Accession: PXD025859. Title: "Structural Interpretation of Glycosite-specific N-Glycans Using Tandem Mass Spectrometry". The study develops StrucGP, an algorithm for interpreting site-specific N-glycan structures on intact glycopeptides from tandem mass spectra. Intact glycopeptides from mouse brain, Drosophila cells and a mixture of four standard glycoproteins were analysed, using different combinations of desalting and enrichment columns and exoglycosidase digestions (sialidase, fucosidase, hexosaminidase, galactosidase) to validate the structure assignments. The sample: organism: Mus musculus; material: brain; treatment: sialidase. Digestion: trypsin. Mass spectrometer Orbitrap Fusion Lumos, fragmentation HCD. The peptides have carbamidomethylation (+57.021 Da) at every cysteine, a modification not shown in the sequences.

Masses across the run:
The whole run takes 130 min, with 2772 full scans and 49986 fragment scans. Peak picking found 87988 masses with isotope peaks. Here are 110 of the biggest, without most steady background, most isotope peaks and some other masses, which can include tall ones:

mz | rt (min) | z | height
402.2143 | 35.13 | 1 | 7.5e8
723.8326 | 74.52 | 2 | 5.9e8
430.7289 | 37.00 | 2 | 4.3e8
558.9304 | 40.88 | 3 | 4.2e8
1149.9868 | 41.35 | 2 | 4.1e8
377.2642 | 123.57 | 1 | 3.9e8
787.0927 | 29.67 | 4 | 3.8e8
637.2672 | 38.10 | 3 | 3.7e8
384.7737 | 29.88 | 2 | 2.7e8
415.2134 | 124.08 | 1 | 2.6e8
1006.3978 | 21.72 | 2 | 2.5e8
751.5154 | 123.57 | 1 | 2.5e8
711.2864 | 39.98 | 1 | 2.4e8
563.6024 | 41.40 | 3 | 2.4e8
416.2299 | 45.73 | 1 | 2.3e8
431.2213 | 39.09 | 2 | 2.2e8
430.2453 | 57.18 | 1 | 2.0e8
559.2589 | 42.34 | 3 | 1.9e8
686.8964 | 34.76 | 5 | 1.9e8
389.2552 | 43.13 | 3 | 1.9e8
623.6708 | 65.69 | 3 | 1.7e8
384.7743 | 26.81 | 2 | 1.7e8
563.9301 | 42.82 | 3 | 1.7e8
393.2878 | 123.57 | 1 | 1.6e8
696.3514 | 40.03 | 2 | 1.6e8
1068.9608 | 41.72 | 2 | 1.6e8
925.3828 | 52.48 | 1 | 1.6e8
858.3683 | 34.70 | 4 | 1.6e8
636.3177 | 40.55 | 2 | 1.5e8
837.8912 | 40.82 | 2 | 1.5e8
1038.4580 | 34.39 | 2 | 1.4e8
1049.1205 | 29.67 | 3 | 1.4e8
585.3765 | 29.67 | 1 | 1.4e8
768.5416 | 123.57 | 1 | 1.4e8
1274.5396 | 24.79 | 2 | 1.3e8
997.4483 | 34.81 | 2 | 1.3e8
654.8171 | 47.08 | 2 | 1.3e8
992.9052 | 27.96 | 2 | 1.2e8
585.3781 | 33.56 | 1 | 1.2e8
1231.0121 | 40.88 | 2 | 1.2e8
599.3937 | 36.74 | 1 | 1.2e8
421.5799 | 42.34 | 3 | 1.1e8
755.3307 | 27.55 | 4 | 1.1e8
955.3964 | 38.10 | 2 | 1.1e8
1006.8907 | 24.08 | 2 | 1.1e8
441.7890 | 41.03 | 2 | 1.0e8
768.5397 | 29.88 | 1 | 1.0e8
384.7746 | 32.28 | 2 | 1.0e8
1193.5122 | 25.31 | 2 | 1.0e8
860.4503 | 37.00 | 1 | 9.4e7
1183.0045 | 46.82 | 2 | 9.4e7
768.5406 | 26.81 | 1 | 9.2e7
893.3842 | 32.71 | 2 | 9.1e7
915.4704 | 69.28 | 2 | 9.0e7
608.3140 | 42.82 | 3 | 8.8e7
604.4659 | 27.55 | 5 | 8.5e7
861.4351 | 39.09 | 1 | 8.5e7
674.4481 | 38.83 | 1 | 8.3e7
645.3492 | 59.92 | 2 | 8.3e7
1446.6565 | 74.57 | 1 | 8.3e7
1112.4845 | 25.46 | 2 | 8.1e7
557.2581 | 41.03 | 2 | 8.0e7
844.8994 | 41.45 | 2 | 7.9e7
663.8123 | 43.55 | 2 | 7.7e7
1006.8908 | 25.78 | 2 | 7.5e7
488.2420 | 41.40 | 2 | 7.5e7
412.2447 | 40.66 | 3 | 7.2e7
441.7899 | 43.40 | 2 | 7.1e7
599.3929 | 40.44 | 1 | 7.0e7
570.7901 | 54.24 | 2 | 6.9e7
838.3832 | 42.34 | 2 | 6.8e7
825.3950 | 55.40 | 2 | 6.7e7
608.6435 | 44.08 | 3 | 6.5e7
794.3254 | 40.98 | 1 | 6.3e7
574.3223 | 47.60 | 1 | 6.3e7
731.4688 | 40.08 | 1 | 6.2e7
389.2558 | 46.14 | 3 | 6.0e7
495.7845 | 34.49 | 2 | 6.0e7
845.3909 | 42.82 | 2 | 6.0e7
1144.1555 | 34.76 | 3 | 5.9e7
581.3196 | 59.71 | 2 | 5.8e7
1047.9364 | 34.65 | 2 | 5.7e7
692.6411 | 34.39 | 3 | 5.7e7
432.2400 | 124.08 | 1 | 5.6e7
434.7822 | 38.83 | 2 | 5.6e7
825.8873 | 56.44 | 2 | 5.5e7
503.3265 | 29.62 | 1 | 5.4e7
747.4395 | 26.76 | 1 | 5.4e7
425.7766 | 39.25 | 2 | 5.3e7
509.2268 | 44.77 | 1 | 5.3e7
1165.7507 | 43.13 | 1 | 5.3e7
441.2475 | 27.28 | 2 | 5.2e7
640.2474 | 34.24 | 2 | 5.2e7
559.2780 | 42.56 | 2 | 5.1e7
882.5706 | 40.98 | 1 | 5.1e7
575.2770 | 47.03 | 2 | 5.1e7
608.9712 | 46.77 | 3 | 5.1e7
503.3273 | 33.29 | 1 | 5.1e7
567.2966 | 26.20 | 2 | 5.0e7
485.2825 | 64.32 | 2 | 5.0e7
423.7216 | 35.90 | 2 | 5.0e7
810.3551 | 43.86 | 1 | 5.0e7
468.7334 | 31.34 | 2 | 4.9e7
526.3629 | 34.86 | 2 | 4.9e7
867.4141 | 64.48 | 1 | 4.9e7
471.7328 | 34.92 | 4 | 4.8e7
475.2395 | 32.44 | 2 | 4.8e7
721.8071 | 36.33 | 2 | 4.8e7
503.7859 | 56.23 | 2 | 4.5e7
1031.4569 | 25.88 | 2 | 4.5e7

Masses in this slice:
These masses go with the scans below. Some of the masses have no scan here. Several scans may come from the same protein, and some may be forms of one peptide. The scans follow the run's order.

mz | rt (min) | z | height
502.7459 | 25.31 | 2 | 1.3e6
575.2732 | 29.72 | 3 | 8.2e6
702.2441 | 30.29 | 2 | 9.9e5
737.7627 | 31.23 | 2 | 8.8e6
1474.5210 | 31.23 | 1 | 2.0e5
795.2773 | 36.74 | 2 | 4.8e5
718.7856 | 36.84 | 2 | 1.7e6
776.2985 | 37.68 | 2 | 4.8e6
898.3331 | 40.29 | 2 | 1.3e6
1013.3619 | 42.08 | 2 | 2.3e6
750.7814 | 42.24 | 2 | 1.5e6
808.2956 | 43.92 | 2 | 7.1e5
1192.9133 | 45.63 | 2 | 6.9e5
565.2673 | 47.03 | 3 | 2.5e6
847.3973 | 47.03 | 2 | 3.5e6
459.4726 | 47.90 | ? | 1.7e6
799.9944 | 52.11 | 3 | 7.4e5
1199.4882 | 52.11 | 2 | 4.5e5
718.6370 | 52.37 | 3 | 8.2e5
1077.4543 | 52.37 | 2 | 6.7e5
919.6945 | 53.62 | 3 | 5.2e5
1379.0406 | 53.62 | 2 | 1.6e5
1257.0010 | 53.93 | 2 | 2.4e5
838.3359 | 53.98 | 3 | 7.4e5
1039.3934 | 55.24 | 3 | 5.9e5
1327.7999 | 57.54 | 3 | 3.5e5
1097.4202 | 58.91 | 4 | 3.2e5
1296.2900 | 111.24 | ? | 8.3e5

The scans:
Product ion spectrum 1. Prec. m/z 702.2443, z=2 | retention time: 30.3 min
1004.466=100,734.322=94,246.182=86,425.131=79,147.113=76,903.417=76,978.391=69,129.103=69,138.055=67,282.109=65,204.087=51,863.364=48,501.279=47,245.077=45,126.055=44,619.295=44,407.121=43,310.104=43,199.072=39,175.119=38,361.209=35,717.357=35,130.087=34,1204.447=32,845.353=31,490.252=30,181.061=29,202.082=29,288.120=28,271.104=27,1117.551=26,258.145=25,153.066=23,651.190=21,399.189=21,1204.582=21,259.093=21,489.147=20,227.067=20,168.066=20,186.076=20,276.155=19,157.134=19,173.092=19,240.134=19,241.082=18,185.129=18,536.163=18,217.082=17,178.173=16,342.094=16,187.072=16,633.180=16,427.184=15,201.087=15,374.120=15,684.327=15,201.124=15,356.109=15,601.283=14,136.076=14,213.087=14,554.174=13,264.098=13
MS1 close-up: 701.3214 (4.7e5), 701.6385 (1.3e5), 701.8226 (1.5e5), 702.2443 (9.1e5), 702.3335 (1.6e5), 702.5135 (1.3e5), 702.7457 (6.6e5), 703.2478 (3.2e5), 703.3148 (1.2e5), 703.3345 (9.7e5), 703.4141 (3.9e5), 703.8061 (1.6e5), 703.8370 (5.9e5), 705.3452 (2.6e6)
Annotation: y1 +K at 147.113, y2 +V at 246.182, y3 +D at 361.209, y4 +E at 490.252, y5 +E at 619.295, y6 +D at 734.322, y7 +E at 863.364, y8 +D at 978.391, y1-H2O at 129.103, y1-NH3 at 130.087, y5-H2O at 601.283, y7-H2O at 845.353, b2-H3PO4 at 199.072, int EDE-H2O at 356.109, int EDE at 374.120, int EDED at 489.147
First choice: ES(ph)EDEDEEDVK [99%]
Source protein: Nucleophosmin (Npm1, Q61937)

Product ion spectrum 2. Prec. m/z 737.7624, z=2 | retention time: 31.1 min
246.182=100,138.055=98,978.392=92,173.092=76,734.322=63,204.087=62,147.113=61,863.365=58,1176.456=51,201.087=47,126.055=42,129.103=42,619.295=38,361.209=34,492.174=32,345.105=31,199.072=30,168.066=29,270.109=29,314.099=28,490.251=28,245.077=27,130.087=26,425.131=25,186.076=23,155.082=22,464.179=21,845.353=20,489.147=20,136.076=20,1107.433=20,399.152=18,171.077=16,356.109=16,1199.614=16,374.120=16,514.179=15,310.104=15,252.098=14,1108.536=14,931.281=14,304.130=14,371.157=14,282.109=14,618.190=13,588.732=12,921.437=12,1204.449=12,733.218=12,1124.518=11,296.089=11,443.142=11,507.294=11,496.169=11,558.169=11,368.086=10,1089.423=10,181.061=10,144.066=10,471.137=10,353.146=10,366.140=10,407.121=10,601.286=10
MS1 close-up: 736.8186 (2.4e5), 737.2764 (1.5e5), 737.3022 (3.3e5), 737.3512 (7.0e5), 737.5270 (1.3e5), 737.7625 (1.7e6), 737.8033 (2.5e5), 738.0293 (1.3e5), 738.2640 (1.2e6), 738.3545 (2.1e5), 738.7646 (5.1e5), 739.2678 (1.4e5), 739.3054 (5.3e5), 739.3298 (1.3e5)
Compared with scan 1, the neutral mass is about 71.04 Da heavier. Shared peaks include that scan's y1, y2, y3, y4, y5, y6, y7 and y8.
Annotation: y1 +K at 147.113, y2 +V at 246.182, y3 +D at 361.209, y4 +E at 490.251, y5 +E at 619.295, y6 +D at 734.322, y7 +E at 863.365, y8 +D at 978.392, y9 +E at 1107.433, b2 +AE at 201.087, b3 +S(ph) at 368.086, y1-H2O at 129.103, y1-NH3 at 130.087, y5-H2O at 601.286, y7-H2O at 845.353, y9-H2O at 1089.423, y10-H3PO4 at 1176.456, y10-H3PO4++ at 588.732, b3-H3PO4 at 270.109, b4-H3PO4 at 399.152, b5-H3PO4 at 514.179, a2 at 173.092, int ED at 245.077, int EDE-H2O at 356.109, int EDE at 374.120, int EDED at 489.147
First choice: AES(ph)EDEDEEDVK [99%]
Source protein: Nucleophosmin (Npm1, Q61937)

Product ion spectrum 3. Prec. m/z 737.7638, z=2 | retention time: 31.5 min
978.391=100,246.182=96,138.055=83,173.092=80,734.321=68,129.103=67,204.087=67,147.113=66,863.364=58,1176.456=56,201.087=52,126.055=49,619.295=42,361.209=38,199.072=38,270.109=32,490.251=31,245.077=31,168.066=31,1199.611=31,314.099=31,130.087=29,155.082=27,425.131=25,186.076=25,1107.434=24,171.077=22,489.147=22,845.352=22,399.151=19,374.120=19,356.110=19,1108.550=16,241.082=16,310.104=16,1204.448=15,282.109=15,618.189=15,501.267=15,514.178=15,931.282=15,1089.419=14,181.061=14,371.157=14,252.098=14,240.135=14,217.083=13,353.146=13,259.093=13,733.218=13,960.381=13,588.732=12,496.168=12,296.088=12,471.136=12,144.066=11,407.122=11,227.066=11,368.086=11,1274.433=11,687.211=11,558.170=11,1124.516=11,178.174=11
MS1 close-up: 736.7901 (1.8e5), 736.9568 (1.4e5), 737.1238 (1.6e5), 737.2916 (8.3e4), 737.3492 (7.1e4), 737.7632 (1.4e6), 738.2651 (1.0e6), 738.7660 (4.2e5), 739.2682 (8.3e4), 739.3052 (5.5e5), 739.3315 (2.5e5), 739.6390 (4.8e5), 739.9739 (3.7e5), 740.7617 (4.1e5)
The same precursor as scan 2 and at about the same time. The peaks in common include scan 2's y2, y3, y4, y5, y6, y7, y8 and y9.
Annotation: y1 +K at 147.113, y2 +V at 246.182, y3 +D at 361.209, y4 +E at 490.251, y5 +E at 619.295, y6 +D at 734.321, y7 +E at 863.364, y8 +D at 978.391, y9 +E at 1107.434, y10 +S(ph) at 1274.433, b2 +AE at 201.087, b3 +S(ph) at 368.086, y1-H2O at 129.103, y1-NH3 at 130.087, y7-H2O at 845.352, y8-H2O at 960.381, y9-H2O at 1089.419, y10-H3PO4 at 1176.456, y10-H3PO4++ at 588.732, b3-H3PO4 at 270.109, b4-H3PO4 at 399.151, b5-H3PO4 at 514.178, a2 at 173.092, int ED-CO at 217.083, int ED-H2O at 227.066, int EE-H2O at 241.082, int ED at 245.077, int EE at 259.093, int EDE-H2O at 356.110, int EDE at 374.120, int EDED at 489.147
First choice: AES(ph)EDEDEEDVK [99%]
Source protein: Nucleophosmin (Npm1, Q61937)

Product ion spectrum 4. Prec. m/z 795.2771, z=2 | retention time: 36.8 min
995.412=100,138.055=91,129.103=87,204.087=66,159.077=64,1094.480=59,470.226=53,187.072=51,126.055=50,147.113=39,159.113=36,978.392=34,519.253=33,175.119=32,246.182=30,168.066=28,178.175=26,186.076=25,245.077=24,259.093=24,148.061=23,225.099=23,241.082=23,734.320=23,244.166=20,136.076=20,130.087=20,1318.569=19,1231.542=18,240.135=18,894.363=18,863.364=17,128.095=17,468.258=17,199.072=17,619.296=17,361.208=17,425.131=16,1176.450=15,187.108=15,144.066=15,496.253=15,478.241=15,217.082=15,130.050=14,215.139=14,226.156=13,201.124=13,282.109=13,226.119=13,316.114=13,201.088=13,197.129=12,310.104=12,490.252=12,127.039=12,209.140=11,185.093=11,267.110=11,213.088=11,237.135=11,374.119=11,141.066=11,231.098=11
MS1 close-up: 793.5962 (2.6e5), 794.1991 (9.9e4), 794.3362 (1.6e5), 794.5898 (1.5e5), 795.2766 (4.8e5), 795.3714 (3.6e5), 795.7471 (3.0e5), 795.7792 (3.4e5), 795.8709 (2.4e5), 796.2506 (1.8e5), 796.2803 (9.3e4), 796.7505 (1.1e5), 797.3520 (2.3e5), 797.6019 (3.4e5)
Compared with scan 3, this peptide measures about 115.03 Da heavier. Shared peaks include that scan's y1, y2, y3, y4, y5, y6, y7 and y8. Shifted by that mass: that scan's b2 to 316.114 (b3 here).
Annotation: y1 +K at 147.113, y2 +V at 246.182, y3 +D at 361.208, y4 +E at 490.252, y5 +E at 619.296, y6 +D at 734.320, y7 +E at 863.364, y8 +D at 978.392, b2 +DA at 187.072, b3 +E at 316.114, y1-H2O at 129.103, y1-NH3 at 130.087, y10-H3PO4 at 1176.450, a2 at 159.077, int EDE at 374.119
First choice: DAES(ph)EDEDEEDVK [99%]
Source protein: Nucleophosmin (Npm1, Q61937)

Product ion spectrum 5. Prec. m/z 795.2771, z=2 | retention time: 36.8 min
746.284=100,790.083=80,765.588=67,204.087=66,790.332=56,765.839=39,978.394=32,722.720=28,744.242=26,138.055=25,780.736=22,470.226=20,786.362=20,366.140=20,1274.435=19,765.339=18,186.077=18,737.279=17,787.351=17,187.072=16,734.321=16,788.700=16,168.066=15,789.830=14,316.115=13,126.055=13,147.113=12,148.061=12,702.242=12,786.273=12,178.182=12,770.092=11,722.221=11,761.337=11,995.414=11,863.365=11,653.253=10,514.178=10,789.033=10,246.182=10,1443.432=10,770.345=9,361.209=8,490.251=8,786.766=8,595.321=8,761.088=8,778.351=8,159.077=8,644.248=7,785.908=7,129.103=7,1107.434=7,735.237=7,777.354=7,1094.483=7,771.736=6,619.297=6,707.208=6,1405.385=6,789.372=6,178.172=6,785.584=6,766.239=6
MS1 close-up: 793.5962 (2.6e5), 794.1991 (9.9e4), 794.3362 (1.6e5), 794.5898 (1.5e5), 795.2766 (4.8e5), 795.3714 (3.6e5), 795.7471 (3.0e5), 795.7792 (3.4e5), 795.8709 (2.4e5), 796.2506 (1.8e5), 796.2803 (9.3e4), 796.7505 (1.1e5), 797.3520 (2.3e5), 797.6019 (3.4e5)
Same precursor as scan 4 and at about the same time. Shared peaks include scan 4's y1, y2, y3, y4, y5, y6, y7 and y8.
Annotation: y1 +K at 147.113, y2 +V at 246.182, y3 +D at 361.209, y4 +E at 490.251, y5 +E at 619.297, y6 +D at 734.321, y7 +E at 863.365, y8 +D at 978.394, y9 +E at 1107.434, y10 +S(ph) at 1274.435, y11++ +E at 702.242, b2 +DA at 187.072, b3 +E at 316.115, b12 at 1443.432, y1-H2O at 129.103, y11-H3PO4++ at 653.253, b5-H3PO4 at 514.178, a2 at 159.077, prec-H3PO4++ at 746.284, prec-H2O++ at 786.273, prec-NH3++ at 786.766
First choice: DAES(ph)EDEDEEDVK [99%]
Source protein: Nucleophosmin (Npm1, Q61937)

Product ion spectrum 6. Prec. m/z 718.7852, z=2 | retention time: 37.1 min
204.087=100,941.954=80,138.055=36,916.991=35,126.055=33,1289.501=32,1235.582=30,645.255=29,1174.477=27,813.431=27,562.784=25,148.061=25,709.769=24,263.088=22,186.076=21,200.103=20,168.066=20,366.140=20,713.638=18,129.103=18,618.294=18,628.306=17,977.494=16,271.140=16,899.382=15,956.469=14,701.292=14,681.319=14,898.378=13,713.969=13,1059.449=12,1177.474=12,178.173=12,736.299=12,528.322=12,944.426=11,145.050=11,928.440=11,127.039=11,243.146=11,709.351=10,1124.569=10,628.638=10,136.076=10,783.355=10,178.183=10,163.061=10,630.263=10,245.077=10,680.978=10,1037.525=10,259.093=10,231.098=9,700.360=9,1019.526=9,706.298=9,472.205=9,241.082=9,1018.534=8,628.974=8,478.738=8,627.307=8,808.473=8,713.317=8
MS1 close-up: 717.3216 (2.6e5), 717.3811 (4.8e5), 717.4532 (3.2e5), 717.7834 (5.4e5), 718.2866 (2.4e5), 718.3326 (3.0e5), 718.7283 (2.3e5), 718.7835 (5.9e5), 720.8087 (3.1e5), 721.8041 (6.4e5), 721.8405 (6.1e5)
Annotation: y1 +E at 148.061, y2 +D at 263.088, b8 at 944.426, b9 +D at 1059.449, b10 +D at 1174.477, b11 +D at 1289.501, b11++ at 645.255, y2-H2O at 245.077
First choice: VKLDEDDEDDDE [85%]
Source protein: Nucleophosmin (Npm1, Q61937)

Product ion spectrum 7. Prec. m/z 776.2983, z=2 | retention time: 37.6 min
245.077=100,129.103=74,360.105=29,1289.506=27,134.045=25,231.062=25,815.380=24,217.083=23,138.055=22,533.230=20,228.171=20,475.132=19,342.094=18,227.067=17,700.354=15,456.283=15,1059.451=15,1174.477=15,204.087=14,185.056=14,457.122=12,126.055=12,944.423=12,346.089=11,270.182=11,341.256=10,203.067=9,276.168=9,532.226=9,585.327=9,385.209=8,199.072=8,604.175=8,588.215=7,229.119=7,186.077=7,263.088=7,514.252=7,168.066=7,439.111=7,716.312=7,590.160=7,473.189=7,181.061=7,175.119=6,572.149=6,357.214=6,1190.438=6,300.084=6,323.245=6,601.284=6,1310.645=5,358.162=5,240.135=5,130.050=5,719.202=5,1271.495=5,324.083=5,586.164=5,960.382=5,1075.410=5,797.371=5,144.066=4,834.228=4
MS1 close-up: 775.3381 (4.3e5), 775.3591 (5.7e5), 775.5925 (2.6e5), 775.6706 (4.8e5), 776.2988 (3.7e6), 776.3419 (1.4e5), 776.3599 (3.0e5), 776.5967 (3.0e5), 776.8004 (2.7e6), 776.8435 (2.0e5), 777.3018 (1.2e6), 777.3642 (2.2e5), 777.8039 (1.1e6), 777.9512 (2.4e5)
Relative to scan 6, this peptide measures about 115.03 Da heavier. Shared peaks include that scan's b8, b9, b10 and b11. Moved by the same mass: scan 6's y1 to 263.088 (y2 here).
Annotation: y1 +D at 134.045, y2 +E at 263.088, b2 +VK at 228.171, b3 +L at 341.256, b4 +D at 456.283, b5 +E at 585.327, b6 +D at 700.354, b7 +D at 815.380, b8 +E at 944.423, b9 +D at 1059.451, b10 +D at 1174.477, b11 +D at 1289.506, y2-H2O at 245.077, y3-H2O at 360.105, y4-H2O at 475.132, y5-H2O at 590.160, y6-H2O at 719.202, y7-H2O at 834.228, b3-H2O at 323.245, b7-H2O at 797.371, b11-H2O at 1271.495, int DD-CO at 203.067, int LD at 229.119, int DD at 231.062, int DDD at 346.089, int KLD at 357.214, int LDE at 358.162, int LDED at 473.189
First choice: VKLDEDDEDDDED [99%]
Source protein: Nucleophosmin (Npm1, Q61937)

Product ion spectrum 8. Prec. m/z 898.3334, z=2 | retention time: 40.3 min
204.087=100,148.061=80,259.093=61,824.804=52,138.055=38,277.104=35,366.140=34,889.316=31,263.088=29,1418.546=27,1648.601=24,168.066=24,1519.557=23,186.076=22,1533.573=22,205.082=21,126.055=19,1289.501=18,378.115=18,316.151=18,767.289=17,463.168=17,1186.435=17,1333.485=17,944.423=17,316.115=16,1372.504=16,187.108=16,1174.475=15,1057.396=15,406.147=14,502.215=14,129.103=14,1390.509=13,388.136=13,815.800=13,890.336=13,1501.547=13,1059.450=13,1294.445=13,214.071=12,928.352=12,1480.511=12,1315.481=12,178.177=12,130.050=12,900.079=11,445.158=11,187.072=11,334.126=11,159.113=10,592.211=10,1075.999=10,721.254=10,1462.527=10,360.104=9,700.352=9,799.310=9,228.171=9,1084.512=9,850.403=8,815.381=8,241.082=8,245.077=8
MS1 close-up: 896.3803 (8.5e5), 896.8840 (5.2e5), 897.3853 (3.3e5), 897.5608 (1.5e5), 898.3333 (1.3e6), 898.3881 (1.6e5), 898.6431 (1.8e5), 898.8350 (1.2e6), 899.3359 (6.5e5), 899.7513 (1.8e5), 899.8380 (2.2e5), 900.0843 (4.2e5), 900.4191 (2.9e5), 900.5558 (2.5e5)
Against scan 7, the neutral mass is about 244.07 Da heavier. The peaks in common include that scan's b2, b6, b7, b8, b9, b10 and b11. Moved by the same mass: that scan's y1 to 378.115 (y3 here).
Annotation: y1 +E at 148.061, y2 +D at 263.088, y3 +D at 378.115, b2 +VK at 228.171, b6 at 700.352, b7 +D at 815.381, b8 +E at 944.423, b9 +D at 1059.450, b10 +D at 1174.475, b11 +D at 1289.501, b12 +E at 1418.546, b13 +D at 1533.573, b13++ at 767.289, b14 +D at 1648.601, b14++ at 824.804, y1-H2O at 130.050, y2-H2O at 245.077, y3-H2O at 360.104, b14-H2O++ at 815.800
First choice: VKLDEDDEDDDEDDE [99%]
Source protein: Nucleophosmin (Npm1, Q61937)

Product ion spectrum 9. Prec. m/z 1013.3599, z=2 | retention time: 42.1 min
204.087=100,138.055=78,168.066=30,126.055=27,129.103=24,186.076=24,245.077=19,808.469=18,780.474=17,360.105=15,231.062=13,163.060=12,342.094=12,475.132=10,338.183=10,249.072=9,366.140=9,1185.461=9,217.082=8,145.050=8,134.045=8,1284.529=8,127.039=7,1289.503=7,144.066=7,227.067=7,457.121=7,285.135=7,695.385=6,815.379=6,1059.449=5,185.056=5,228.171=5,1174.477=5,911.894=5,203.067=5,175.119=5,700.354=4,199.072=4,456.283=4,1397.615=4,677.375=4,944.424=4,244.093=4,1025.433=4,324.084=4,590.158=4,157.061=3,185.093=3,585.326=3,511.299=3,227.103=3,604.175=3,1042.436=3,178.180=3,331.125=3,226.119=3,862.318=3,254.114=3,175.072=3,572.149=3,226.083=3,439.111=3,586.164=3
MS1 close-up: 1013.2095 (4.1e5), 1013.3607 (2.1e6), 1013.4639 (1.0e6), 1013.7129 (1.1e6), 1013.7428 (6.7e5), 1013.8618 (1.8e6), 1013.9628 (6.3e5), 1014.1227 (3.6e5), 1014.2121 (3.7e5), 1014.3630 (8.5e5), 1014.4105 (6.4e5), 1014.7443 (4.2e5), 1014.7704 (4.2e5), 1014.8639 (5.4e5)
Compared with scan 8, this peptide measures about 230.05 Da heavier. The peaks in common include scan 8's b2, b6, b7, b8, b9, b10 and b11.
Annotation: y1 +D at 134.045, y2 +D at 249.072, b2 +VK at 228.171, b4 +LD at 456.283, b5 +E at 585.326, b6 +D at 700.354, b7 +D at 815.379, b8 +E at 944.424, b9 +D at 1059.449, b10 +D at 1174.477, b11 +D at 1289.503, y2-H2O at 231.062, y3-H2O at 360.105, y4-H2O at 475.132, y5-H2O at 590.158
First choice: VKLDEDDEDDDEDDEDD [99%]
Source protein: Nucleophosmin (Npm1, Q61937)

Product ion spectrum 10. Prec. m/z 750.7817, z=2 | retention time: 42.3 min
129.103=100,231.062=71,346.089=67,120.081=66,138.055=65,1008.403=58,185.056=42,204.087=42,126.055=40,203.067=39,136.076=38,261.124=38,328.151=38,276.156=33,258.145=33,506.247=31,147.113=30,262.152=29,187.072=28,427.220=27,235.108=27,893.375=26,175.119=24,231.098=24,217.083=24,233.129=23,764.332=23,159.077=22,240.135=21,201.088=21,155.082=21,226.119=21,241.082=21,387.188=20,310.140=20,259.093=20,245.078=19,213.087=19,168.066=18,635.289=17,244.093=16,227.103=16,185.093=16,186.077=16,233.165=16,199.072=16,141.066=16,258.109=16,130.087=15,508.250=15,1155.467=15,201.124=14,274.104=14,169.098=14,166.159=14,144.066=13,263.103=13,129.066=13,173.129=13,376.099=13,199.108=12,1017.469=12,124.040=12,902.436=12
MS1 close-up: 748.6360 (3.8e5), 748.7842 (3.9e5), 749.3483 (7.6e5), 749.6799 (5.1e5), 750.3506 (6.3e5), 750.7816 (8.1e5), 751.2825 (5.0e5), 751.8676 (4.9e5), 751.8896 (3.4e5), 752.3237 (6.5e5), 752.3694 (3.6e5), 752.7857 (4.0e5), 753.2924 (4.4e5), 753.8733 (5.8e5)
Annotation: y1 +K at 147.113, y2 +E at 276.156, y4 +TE at 506.247, y5 +E at 635.289, y6 +E at 764.332, y7 +E at 893.375, y8 +D at 1008.403, y9 +F at 1155.467, b2 +DD at 231.062, b3 +D at 346.089, y1-H2O at 129.103, y1-NH3 at 130.087, y2-H2O at 258.145, y3-H2O at 387.188, a2 at 203.067, Imm-F at 120.081
First choice: DDDFDEEETEEK [99%]
Source protein: Nucleophosmin (Npm1, Q61937)

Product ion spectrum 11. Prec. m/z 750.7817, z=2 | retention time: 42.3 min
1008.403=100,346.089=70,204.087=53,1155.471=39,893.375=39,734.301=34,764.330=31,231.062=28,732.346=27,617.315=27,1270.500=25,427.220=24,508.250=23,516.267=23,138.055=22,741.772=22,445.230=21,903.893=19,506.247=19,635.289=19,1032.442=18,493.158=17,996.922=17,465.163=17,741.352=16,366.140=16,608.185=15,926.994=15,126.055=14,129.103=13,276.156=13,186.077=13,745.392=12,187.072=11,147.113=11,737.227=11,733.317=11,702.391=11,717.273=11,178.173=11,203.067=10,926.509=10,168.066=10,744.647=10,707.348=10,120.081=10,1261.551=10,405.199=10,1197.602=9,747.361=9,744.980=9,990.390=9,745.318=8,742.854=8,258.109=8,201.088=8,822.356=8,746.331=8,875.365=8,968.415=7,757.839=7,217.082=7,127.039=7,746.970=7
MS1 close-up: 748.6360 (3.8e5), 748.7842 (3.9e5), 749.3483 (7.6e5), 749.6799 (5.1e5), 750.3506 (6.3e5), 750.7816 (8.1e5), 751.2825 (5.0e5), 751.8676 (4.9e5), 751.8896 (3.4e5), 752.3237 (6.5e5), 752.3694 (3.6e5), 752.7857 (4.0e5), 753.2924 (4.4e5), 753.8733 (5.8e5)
The same precursor as scan 10 and at about the same time. Shared peaks include scan 10's y1, y2, y4, y5, y6, y7, y8 and y9.
Annotation: y1 +K at 147.113, y2 +E at 276.156, y3 +E at 405.199, y4 +T at 506.247, y5 +E at 635.289, y6 +E at 764.330, y7 +E at 893.375, y8 +D at 1008.403, y9 +F at 1155.471, y10 +D at 1270.500, b2 +DD at 231.062, b3 +D at 346.089, b4 +F at 493.158, b5 +D at 608.185, b6 +E at 737.227, y1-H2O at 129.103, y7-H2O at 875.365, y8-H2O at 990.390, a2 at 203.067, a4 at 465.163, prec-H2O++ at 741.772, Imm-F at 120.081
First choice: DDDFDEEETEEK [99%]
Source protein: Nucleophosmin (Npm1, Q61937)

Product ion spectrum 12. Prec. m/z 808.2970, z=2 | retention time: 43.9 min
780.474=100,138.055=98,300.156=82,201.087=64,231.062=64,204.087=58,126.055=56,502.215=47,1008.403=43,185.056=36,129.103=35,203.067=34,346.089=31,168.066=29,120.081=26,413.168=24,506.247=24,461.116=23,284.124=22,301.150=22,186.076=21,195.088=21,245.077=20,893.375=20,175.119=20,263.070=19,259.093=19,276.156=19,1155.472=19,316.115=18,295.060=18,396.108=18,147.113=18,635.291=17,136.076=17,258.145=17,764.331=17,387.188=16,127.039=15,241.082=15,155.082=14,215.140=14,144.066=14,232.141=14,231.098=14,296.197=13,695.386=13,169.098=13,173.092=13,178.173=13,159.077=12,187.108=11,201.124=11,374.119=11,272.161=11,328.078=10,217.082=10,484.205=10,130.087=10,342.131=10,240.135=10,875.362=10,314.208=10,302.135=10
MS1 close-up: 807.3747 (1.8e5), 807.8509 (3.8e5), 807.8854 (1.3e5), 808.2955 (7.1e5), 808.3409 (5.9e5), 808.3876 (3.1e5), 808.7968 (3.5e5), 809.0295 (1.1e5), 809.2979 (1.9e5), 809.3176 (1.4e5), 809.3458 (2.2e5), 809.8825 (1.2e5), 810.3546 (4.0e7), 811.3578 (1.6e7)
Compared with scan 10, the neutral mass is about 115.03 Da heavier. Shared peaks include that scan's y1, y2, y4, y5, y6, y7, y8 and y9.
Annotation: y1 +K at 147.113, y2 +E at 276.156, y4 +TE at 506.247, y5 +E at 635.291, y6 +E at 764.331, y7 +E at 893.375, y8 +D at 1008.403, y9 +F at 1155.472, b2 +DD at 231.062, b3 +D at 346.089, b4 +D at 461.116, y1-H2O at 129.103, y1-NH3 at 130.087, y2-H2O at 258.145, y3-H2O at 387.188, y7-H2O at 875.362, b3-H2O at 328.078, a2 at 203.067, int DEE at 374.119, Imm-F at 120.081
First choice: DDDDFDEEETEEK [99%]
Source protein: Nucleophosmin (Npm1, Q61937)

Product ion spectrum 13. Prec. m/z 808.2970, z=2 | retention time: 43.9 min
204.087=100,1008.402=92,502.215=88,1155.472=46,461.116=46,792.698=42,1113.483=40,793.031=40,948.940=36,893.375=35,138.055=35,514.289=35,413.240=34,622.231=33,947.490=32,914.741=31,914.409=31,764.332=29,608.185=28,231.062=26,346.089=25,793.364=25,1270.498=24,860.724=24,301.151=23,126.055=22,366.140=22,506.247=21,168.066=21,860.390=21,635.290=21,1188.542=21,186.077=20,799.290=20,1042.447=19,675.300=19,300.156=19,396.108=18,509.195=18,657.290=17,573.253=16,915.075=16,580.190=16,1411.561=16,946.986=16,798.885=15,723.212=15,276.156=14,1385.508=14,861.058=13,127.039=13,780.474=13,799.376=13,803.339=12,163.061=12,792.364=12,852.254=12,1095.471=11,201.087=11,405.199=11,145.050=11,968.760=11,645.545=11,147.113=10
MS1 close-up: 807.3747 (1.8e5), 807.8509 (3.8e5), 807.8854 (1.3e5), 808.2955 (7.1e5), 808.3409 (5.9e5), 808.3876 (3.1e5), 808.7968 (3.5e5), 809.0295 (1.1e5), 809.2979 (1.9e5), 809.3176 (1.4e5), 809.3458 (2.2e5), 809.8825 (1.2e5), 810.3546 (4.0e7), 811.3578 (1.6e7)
The same precursor as scan 12 and at about the same time. Shared peaks include that scan's y1, y2, y4, y5, y6, y7, y8 and y9.
Annotation: y1 +K at 147.113, y2 +E at 276.156, y3 +E at 405.199, y4 +T at 506.247, y5 +E at 635.290, y6 +E at 764.332, y7 +E at 893.375, y8 +D at 1008.402, y9 +F at 1155.472, y10 +D at 1270.498, b2 +DD at 231.062, b3 +D at 346.089, b4 +D at 461.116, b5 +F at 608.185, b6 +D at 723.212, b7 +E at 852.254, a5 at 580.190, prec-H2O++ at 799.290
First choice: DDDDFDEEETEEK [99%]
Source protein: Nucleophosmin (Npm1, Q61937)

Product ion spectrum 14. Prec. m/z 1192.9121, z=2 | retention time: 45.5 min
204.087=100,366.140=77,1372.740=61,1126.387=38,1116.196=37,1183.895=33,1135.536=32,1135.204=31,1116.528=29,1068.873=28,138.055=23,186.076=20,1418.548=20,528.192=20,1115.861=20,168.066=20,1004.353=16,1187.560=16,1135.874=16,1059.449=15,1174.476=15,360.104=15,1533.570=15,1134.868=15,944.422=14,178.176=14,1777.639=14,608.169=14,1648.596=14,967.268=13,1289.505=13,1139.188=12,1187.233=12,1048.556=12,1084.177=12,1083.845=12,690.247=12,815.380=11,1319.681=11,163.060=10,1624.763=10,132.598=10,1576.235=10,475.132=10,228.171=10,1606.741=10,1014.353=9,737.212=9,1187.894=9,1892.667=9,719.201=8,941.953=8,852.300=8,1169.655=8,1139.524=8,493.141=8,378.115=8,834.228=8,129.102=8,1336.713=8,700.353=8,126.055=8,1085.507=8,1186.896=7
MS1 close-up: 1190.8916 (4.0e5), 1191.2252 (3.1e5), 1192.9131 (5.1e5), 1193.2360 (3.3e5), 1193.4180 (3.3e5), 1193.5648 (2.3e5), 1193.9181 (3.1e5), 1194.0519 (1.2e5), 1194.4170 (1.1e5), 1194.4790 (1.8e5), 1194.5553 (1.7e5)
Compared with scan 9, the neutral mass is about 359.10 Da heavier. Recurring here: that scan's b2, b6, b7, b8, b9, b10 and b11. Moved by the same mass: scan 9's y1 to 493.141 (y4 here), y2 to 608.169 (y5 here).
Annotation: y3 +EDD at 378.115, y4 +D at 493.141, y5 +D at 608.169, y6 +E at 737.212, y8 +DD at 967.268, b2 +VK at 228.171, b6 at 700.353, b7 +D at 815.380, b8 +E at 944.422, b9 +D at 1059.449, b10 +D at 1174.476, b11 +D at 1289.505, b12 +E at 1418.548, b13 +D at 1533.570, b14 +D at 1648.596, b15 +E at 1777.639, b16 +D at 1892.667, b17++ +D at 1004.353, b18++ +E at 1068.873, b19++ +D at 1126.387, y3-H2O at 360.104, y4-H2O at 475.132, y6-H2O at 719.201, y7-H2O at 834.228, y19-NH3++ at 1134.868, prec-H2O++ at 1183.895
First choice: VKLDEDDEDDDEDDEDDEDD [99%]
Source protein: Nucleophosmin (Npm1, Q61937)

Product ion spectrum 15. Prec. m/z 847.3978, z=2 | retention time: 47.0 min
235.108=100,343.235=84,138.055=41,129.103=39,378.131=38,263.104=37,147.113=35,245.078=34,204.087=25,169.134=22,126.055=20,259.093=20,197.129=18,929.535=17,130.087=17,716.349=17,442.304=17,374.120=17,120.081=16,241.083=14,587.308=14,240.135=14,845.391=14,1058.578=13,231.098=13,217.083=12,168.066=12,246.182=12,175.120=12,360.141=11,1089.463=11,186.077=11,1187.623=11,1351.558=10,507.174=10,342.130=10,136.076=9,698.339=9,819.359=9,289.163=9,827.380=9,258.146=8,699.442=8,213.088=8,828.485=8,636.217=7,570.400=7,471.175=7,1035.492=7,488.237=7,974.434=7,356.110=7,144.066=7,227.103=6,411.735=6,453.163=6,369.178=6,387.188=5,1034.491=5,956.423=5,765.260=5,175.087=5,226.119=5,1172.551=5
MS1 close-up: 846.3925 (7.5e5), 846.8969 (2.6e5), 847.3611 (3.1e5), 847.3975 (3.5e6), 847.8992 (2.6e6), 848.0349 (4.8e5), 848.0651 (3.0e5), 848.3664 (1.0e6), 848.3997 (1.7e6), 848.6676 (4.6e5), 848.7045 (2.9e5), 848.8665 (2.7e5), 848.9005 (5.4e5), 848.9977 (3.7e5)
Annotation: y1 +K at 147.113, y2 +V at 246.182, y3 +P at 343.235, y4 +V at 442.304, y5 +K at 570.400, y6 +E at 699.442, y7 +E at 828.485, y8 +T at 929.535, y9 +E at 1058.578, y10 +E at 1187.623, y12++ +DE at 716.349, b2 +DF at 263.104, b3 +D at 378.131, b4 +E at 507.174, b5 +E at 636.217, b6 +E at 765.260, b11 at 1351.558, y1-H2O at 129.103, y1-NH3 at 130.087, a2 at 235.108, int VP-CO at 169.134, int VP at 197.129, int ET-H2O at 213.088, int DE-CO at 217.083, int ET at 231.098, int EK-H2O at 240.135, int EE-H2O at 241.083, int DE at 245.078, int EK at 258.146, int EE at 259.093, int EET-H2O at 342.130, int DEE-H2O at 356.110, int EET at 360.141, int EEK-H2O at 369.178, int DEE at 374.120, int EEK at 387.188, int TEEK at 488.237, Imm-F at 120.081
First choice: DFDEEETEEKVPVK [99%]
Source protein: Nucleophosmin (Npm1, Q61937)

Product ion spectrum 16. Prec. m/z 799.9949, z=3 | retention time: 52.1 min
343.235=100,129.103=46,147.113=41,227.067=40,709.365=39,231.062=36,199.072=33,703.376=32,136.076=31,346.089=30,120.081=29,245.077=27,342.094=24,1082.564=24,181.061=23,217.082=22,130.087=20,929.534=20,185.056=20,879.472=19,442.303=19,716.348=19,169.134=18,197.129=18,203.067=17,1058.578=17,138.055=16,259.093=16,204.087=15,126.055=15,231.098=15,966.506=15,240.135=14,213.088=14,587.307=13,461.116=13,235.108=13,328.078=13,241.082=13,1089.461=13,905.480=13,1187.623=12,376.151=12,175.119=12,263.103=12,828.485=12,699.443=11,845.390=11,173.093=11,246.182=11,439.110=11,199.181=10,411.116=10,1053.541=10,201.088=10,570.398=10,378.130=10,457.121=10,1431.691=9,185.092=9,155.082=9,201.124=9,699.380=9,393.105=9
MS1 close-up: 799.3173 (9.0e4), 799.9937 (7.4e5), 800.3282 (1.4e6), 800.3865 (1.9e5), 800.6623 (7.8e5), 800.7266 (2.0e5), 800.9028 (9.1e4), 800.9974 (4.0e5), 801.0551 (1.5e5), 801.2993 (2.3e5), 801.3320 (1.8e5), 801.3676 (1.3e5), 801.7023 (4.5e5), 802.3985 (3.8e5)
Against scan 15, the neutral mass is about 704.18 Da heavier. The peaks in common include that scan's y4, y5, y6, y7, y8, y9, y10 and y12++.
Annotation: y1 +K at 147.113, y2 +V at 246.182, y3 +P at 343.235, y4 +V at 442.303, y5 +K at 570.398, y6 +E at 699.443, y7 +E at 828.485, y8 +T at 929.534, y9 +E at 1058.578, y10 +E at 1187.623, y12 +DE at 1431.691, y12++ at 716.348, b2 +ED at 245.077, y1-H2O at 129.103, y1-NH3 at 130.087, b2-H2O at 227.067, b3-H2O at 342.094, b4-H2O at 457.121, a2 at 217.082, int DDD at 346.089, int DDF at 378.130, int DDDD at 461.116, Imm-F at 120.081
First choice: EDDDDDDFDEEETEEKVPVK [99%]
Source protein: Nucleophosmin (Npm1, Q61937)

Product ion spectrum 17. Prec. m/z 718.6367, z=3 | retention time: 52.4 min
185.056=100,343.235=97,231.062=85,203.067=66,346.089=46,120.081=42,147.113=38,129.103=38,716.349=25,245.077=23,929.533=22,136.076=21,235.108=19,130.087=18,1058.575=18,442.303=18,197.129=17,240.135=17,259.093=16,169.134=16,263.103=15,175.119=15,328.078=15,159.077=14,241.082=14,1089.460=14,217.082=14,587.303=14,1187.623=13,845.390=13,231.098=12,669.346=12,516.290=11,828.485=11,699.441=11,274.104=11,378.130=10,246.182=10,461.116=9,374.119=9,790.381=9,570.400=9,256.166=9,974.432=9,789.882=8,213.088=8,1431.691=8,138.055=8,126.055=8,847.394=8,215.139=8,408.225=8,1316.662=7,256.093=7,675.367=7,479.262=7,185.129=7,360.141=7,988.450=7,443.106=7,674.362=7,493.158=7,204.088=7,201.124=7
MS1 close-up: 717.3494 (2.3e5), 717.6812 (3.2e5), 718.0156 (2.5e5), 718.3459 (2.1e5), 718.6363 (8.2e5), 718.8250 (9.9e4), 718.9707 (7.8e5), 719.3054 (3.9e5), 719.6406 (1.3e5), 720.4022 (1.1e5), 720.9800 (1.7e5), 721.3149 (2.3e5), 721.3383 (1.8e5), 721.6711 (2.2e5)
Against scan 16, the neutral mass is about 244.07 Da lighter. Recurring here: that scan's y5, y6, y7, y8, y9, y10, y12 and y12++.
Annotation: y1 +K at 147.113, y2 +V at 246.182, y3 +P at 343.235, y4 +V at 442.303, y5 +K at 570.400, y6 +E at 699.441, y7 +E at 828.485, y8 +T at 929.533, y9 +E at 1058.575, y10 +E at 1187.623, y11 +E at 1316.662, y12 +D at 1431.691, y12++ at 716.349, y13++ +F at 789.882, y14++ +D at 847.394, b2 +DD at 231.062, b3 +D at 346.089, b4 +D at 461.116, y1-H2O at 129.103, y1-NH3 at 130.087, b3-H2O at 328.078, b4-H2O at 443.106, a2 at 203.067, int VP-CO at 169.134, int VP at 197.129, int ET-H2O at 213.088, int DE-CO at 217.082, int ET at 231.098, int DF-CO at 235.108, int EE-H2O at 241.082, int DE at 245.077, int EE at 259.093, int DF at 263.103, int EET at 360.141, int DEE at 374.119, int DDF at 378.130, int DDDF at 493.158, Imm-F at 120.081, y13++ 13C at 790.381
First choice: DDDDDFDEEETEEKVPVK [99%]
Source protein: Nucleophosmin (Npm1, Q61937)

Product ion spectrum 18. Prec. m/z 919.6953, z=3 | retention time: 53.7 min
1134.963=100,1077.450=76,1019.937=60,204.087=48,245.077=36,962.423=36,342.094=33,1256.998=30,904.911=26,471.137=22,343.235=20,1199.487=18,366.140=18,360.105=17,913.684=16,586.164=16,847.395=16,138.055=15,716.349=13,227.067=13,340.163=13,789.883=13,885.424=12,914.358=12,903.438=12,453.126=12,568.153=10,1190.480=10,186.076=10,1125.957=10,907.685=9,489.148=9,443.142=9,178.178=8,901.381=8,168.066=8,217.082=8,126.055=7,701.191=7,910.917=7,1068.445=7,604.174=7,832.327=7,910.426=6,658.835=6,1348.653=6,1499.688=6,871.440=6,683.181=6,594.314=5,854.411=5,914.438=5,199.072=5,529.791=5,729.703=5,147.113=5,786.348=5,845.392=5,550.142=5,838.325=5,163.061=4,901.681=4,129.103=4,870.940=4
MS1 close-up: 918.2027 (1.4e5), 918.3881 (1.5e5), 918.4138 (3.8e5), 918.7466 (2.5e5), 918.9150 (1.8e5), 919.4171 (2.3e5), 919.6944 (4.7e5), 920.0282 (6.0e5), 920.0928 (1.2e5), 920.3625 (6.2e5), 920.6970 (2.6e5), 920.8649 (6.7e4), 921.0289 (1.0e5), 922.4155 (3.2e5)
Compared with scan 16, the neutral mass is about 359.10 Da heavier. Shared peaks include scan 16's b2, y1, y3 and y12++.
Annotation: y1 +K at 147.113, y3 +PV at 343.235, y9++ at 529.791, y10++ +E at 594.314, y11++ +E at 658.835, y12++ +D at 716.349, y13++ +F at 789.883, y14++ +D at 847.395, y15++ +D at 904.911, y16++ +D at 962.423, y17++ +D at 1019.937, y18++ +D at 1077.450, y19++ +D at 1134.963, y20++ +E at 1199.487, y21++ +D at 1256.998, b2 +ED at 245.077, b3 +D at 360.105, b4 +E at 489.148, b5 +D at 604.174, y1-H2O at 129.103, y18-H2O++ at 1068.445, y19-H2O++ at 1125.957, y20-H2O++ at 1190.480, b2-H2O at 227.067, b3-H2O at 342.094, b4-H2O at 471.137, b5-H2O at 586.164, b6-H2O at 701.191, a2 at 217.082, prec-H2O+++ at 913.684
First choice: EDDEDDDDDDFDEEETEEKVPVK [99%]
Source protein: Nucleophosmin (Npm1, Q61937)

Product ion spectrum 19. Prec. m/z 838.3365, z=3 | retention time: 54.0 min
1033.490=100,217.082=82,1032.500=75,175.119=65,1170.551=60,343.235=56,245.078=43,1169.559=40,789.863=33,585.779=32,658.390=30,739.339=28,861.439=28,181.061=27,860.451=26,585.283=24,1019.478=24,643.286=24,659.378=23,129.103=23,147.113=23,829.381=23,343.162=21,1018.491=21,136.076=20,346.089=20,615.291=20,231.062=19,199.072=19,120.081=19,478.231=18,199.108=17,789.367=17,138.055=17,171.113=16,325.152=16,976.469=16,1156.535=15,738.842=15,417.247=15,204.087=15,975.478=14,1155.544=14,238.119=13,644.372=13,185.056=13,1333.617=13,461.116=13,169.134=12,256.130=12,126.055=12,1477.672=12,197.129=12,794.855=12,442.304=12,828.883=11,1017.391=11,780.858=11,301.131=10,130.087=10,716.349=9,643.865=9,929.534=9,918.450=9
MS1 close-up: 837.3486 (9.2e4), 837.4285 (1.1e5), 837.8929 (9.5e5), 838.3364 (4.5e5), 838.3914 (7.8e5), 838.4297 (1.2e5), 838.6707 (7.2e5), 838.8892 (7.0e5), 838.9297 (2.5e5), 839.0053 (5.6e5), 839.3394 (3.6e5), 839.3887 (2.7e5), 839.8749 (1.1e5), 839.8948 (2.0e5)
Compared with scan 16, the neutral mass is about 115.02 Da heavier. Shared peaks include scan 16's y1, y3, y4, y8 and y12++.
Annotation: y1 +K at 147.113, y3 +PV at 343.235, y4 +V at 442.304, y8 at 929.534, y12++ at 716.349, b2 +DE at 245.078, y1-H2O at 129.103, y1-NH3 at 130.087, a2 at 217.082, Imm-F at 120.081
First choice: DEDDDDDDFDEEETEEKVPVK [90%]
Source protein: Nucleophosmin (Npm1, Q61937)

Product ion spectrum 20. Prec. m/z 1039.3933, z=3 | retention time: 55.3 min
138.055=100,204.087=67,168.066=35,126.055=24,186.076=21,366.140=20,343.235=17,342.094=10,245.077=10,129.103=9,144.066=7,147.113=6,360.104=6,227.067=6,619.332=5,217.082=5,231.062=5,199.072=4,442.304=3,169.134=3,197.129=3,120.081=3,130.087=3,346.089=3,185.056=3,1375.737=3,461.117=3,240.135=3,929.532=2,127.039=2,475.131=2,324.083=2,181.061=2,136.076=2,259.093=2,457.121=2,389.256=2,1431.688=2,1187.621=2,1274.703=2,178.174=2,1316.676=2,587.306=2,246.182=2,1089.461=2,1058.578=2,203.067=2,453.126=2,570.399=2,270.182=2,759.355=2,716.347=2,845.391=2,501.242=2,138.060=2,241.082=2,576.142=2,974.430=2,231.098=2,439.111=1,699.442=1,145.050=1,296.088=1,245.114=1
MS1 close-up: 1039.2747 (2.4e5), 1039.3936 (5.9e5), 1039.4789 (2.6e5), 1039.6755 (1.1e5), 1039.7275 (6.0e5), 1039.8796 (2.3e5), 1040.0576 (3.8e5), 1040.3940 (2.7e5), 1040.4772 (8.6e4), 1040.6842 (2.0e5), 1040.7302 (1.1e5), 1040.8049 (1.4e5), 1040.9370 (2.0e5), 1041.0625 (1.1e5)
Compared with scan 18, this peptide measures about 359.09 Da heavier. Shared peaks include scan 18's b2, b3, y1, y3 and y12++.
Annotation: y1 +K at 147.113, y2 +V at 246.182, y3 +P at 343.235, y4 +V at 442.304, y5 +K at 570.399, y6 +E at 699.442, y8 +TE at 929.532, y9 +E at 1058.578, y10 +E at 1187.621, y12 +DE at 1431.688, y12++ at 716.347, b2 +ED at 245.077, b3 +D at 360.104, y1-H2O at 129.103, y1-NH3 at 130.087, b2-H2O at 227.067, b3-H2O at 342.094, a2 at 217.082, Imm-F at 120.081
First choice: EDDEDDEDDDDDDFDEEETEEKVPVK [95%]
Source protein: Nucleophosmin (Npm1, Q61937)

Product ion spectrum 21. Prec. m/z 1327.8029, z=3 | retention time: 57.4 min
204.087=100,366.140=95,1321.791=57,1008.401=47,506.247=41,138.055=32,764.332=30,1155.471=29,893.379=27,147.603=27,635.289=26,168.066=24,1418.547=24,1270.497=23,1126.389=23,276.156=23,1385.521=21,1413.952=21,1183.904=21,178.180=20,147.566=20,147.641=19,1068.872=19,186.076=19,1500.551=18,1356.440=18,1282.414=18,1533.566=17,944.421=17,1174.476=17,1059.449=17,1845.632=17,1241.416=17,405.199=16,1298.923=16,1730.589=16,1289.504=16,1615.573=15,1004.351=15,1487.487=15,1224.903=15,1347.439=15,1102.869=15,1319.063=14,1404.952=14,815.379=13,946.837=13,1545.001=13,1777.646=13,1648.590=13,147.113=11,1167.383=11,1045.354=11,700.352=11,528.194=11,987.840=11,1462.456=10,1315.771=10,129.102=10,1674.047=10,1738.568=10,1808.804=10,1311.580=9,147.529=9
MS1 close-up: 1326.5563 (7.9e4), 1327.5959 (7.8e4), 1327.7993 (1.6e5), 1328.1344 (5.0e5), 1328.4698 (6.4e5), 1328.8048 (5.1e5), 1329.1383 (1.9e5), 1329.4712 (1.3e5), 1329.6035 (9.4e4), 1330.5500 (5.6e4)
Compared with scan 14, the neutral mass is about 1596.58 Da heavier. Recurring here: that scan's b11, b12, b13, b14, b15, b17++, b18++ and b19++.
Annotation: y1 +K at 147.113, y2 +E at 276.156, y3 +E at 405.199, y4 +T at 506.247, y5 +E at 635.289, y6 +E at 764.332, y7 +E at 893.379, y8 +D at 1008.401, y9 +F at 1155.471, y10 +D at 1270.497, y11 +D at 1385.521, y12 +D at 1500.551, y13 +D at 1615.573, y15 +DD at 1845.632, y16++ +E at 987.840, y17++ +D at 1045.354, y18++ +D at 1102.869, y19++ +E at 1167.383, y20++ +D at 1224.903, y21++ +D at 1282.414, b6 at 700.352, b7 +D at 815.379, b8 +E at 944.421, b9 +D at 1059.449, b10 +D at 1174.476, b11 +D at 1289.504, b12 +E at 1418.547, b13 +D at 1533.566, b14 +D at 1648.590, b15 +E at 1777.646, b16++ +D at 946.837, b17++ +D at 1004.351, b18++ +E at 1068.872, b19++ +D at 1126.389, b20++ +D at 1183.904, b21++ +D at 1241.416, b22++ +D at 1298.923, b23++ +D at 1356.440, b24++ +D at 1413.952, b25++ +F at 1487.487, b26++ +D at 1545.001, b28++ +EE at 1674.047, b29++ +E at 1738.568, y1-H2O at 129.102, b23-H2O++ at 1347.439, b24-H2O++ at 1404.952, prec-H2O+++ at 1321.791
First choice: VKLDEDDEDDDEDDEDDEDDDDDDFDEEETEEK [99%]
Source protein: Nucleophosmin (Npm1, Q61937)

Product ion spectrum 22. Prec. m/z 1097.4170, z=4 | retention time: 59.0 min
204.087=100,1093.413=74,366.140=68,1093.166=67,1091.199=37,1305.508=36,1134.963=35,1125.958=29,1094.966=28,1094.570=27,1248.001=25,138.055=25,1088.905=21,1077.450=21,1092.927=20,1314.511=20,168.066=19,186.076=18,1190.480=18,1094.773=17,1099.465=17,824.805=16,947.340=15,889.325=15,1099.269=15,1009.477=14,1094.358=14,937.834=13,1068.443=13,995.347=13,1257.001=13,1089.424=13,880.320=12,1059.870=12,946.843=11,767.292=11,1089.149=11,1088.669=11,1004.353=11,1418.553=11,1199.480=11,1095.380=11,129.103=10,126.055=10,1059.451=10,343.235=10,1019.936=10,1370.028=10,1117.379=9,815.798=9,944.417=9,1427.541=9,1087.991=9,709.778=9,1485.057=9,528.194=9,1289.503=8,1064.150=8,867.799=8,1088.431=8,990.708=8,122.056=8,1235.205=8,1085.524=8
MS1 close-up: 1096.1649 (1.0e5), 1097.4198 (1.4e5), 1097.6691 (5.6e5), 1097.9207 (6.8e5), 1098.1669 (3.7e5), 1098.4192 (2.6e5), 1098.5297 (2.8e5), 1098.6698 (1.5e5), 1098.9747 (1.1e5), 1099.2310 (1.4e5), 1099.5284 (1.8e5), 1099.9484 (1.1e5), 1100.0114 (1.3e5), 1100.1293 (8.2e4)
Annotation: no ion series assigned
First choice: no peptide assigned

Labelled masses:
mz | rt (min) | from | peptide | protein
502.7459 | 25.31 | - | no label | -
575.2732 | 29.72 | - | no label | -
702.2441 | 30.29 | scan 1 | ES(ph)EDEDEEDVK | Npm1
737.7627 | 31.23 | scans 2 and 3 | AES(ph)EDEDEEDVK | Npm1
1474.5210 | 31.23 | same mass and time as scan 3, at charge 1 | AES(ph)EDEDEEDVK | Npm1
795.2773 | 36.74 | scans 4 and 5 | DAES(ph)EDEDEEDVK | Npm1
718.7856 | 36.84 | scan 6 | VKLDEDDEDDDE | Npm1
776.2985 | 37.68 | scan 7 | VKLDEDDEDDDED | Npm1
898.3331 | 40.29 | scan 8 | VKLDEDDEDDDEDDE | Npm1
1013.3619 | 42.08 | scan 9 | VKLDEDDEDDDEDDEDD | Npm1
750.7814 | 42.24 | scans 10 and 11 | DDDFDEEETEEK | Npm1
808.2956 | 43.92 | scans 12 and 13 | DDDDFDEEETEEK | Npm1
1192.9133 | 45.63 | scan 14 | VKLDEDDEDDDEDDEDDEDD | Npm1
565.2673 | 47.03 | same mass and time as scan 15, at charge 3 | DFDEEETEEKVPVK | Npm1
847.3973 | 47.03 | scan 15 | DFDEEETEEKVPVK | Npm1
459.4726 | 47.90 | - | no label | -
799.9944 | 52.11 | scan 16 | EDDDDDDFDEEETEEKVPVK | Npm1
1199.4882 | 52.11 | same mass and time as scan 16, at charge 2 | EDDDDDDFDEEETEEKVPVK | Npm1
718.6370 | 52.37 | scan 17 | DDDDDFDEEETEEKVPVK | Npm1
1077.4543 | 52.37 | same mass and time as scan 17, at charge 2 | DDDDDFDEEETEEKVPVK | Npm1
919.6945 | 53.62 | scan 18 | EDDEDDDDDDFDEEETEEKVPVK | Npm1
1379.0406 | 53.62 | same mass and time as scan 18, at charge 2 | EDDEDDDDDDFDEEETEEKVPVK | Npm1
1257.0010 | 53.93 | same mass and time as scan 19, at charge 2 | DEDDDDDDFDEEETEEKVPVK | Npm1
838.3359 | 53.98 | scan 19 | DEDDDDDDFDEEETEEKVPVK | Npm1
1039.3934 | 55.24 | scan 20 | EDDEDDEDDDDDDFDEEETEEKVPVK | Npm1
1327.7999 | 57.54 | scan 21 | VKLDEDDEDDDEDDEDDEDDDDDDFDEEETEEK | Npm1
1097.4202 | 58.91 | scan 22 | no label | -
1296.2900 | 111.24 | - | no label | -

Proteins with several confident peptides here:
- Scans 1, 2, 3, 4, 5, 6, 7, 8, 9, 10, 11, 12, 13, 14, 15, 16, 17, 18, 19, 20 and 21: 17 peptides of Nucleophosmin (Npm1, Q61937). These scans cover residues 122-134 and 156-192 of its 292 residues.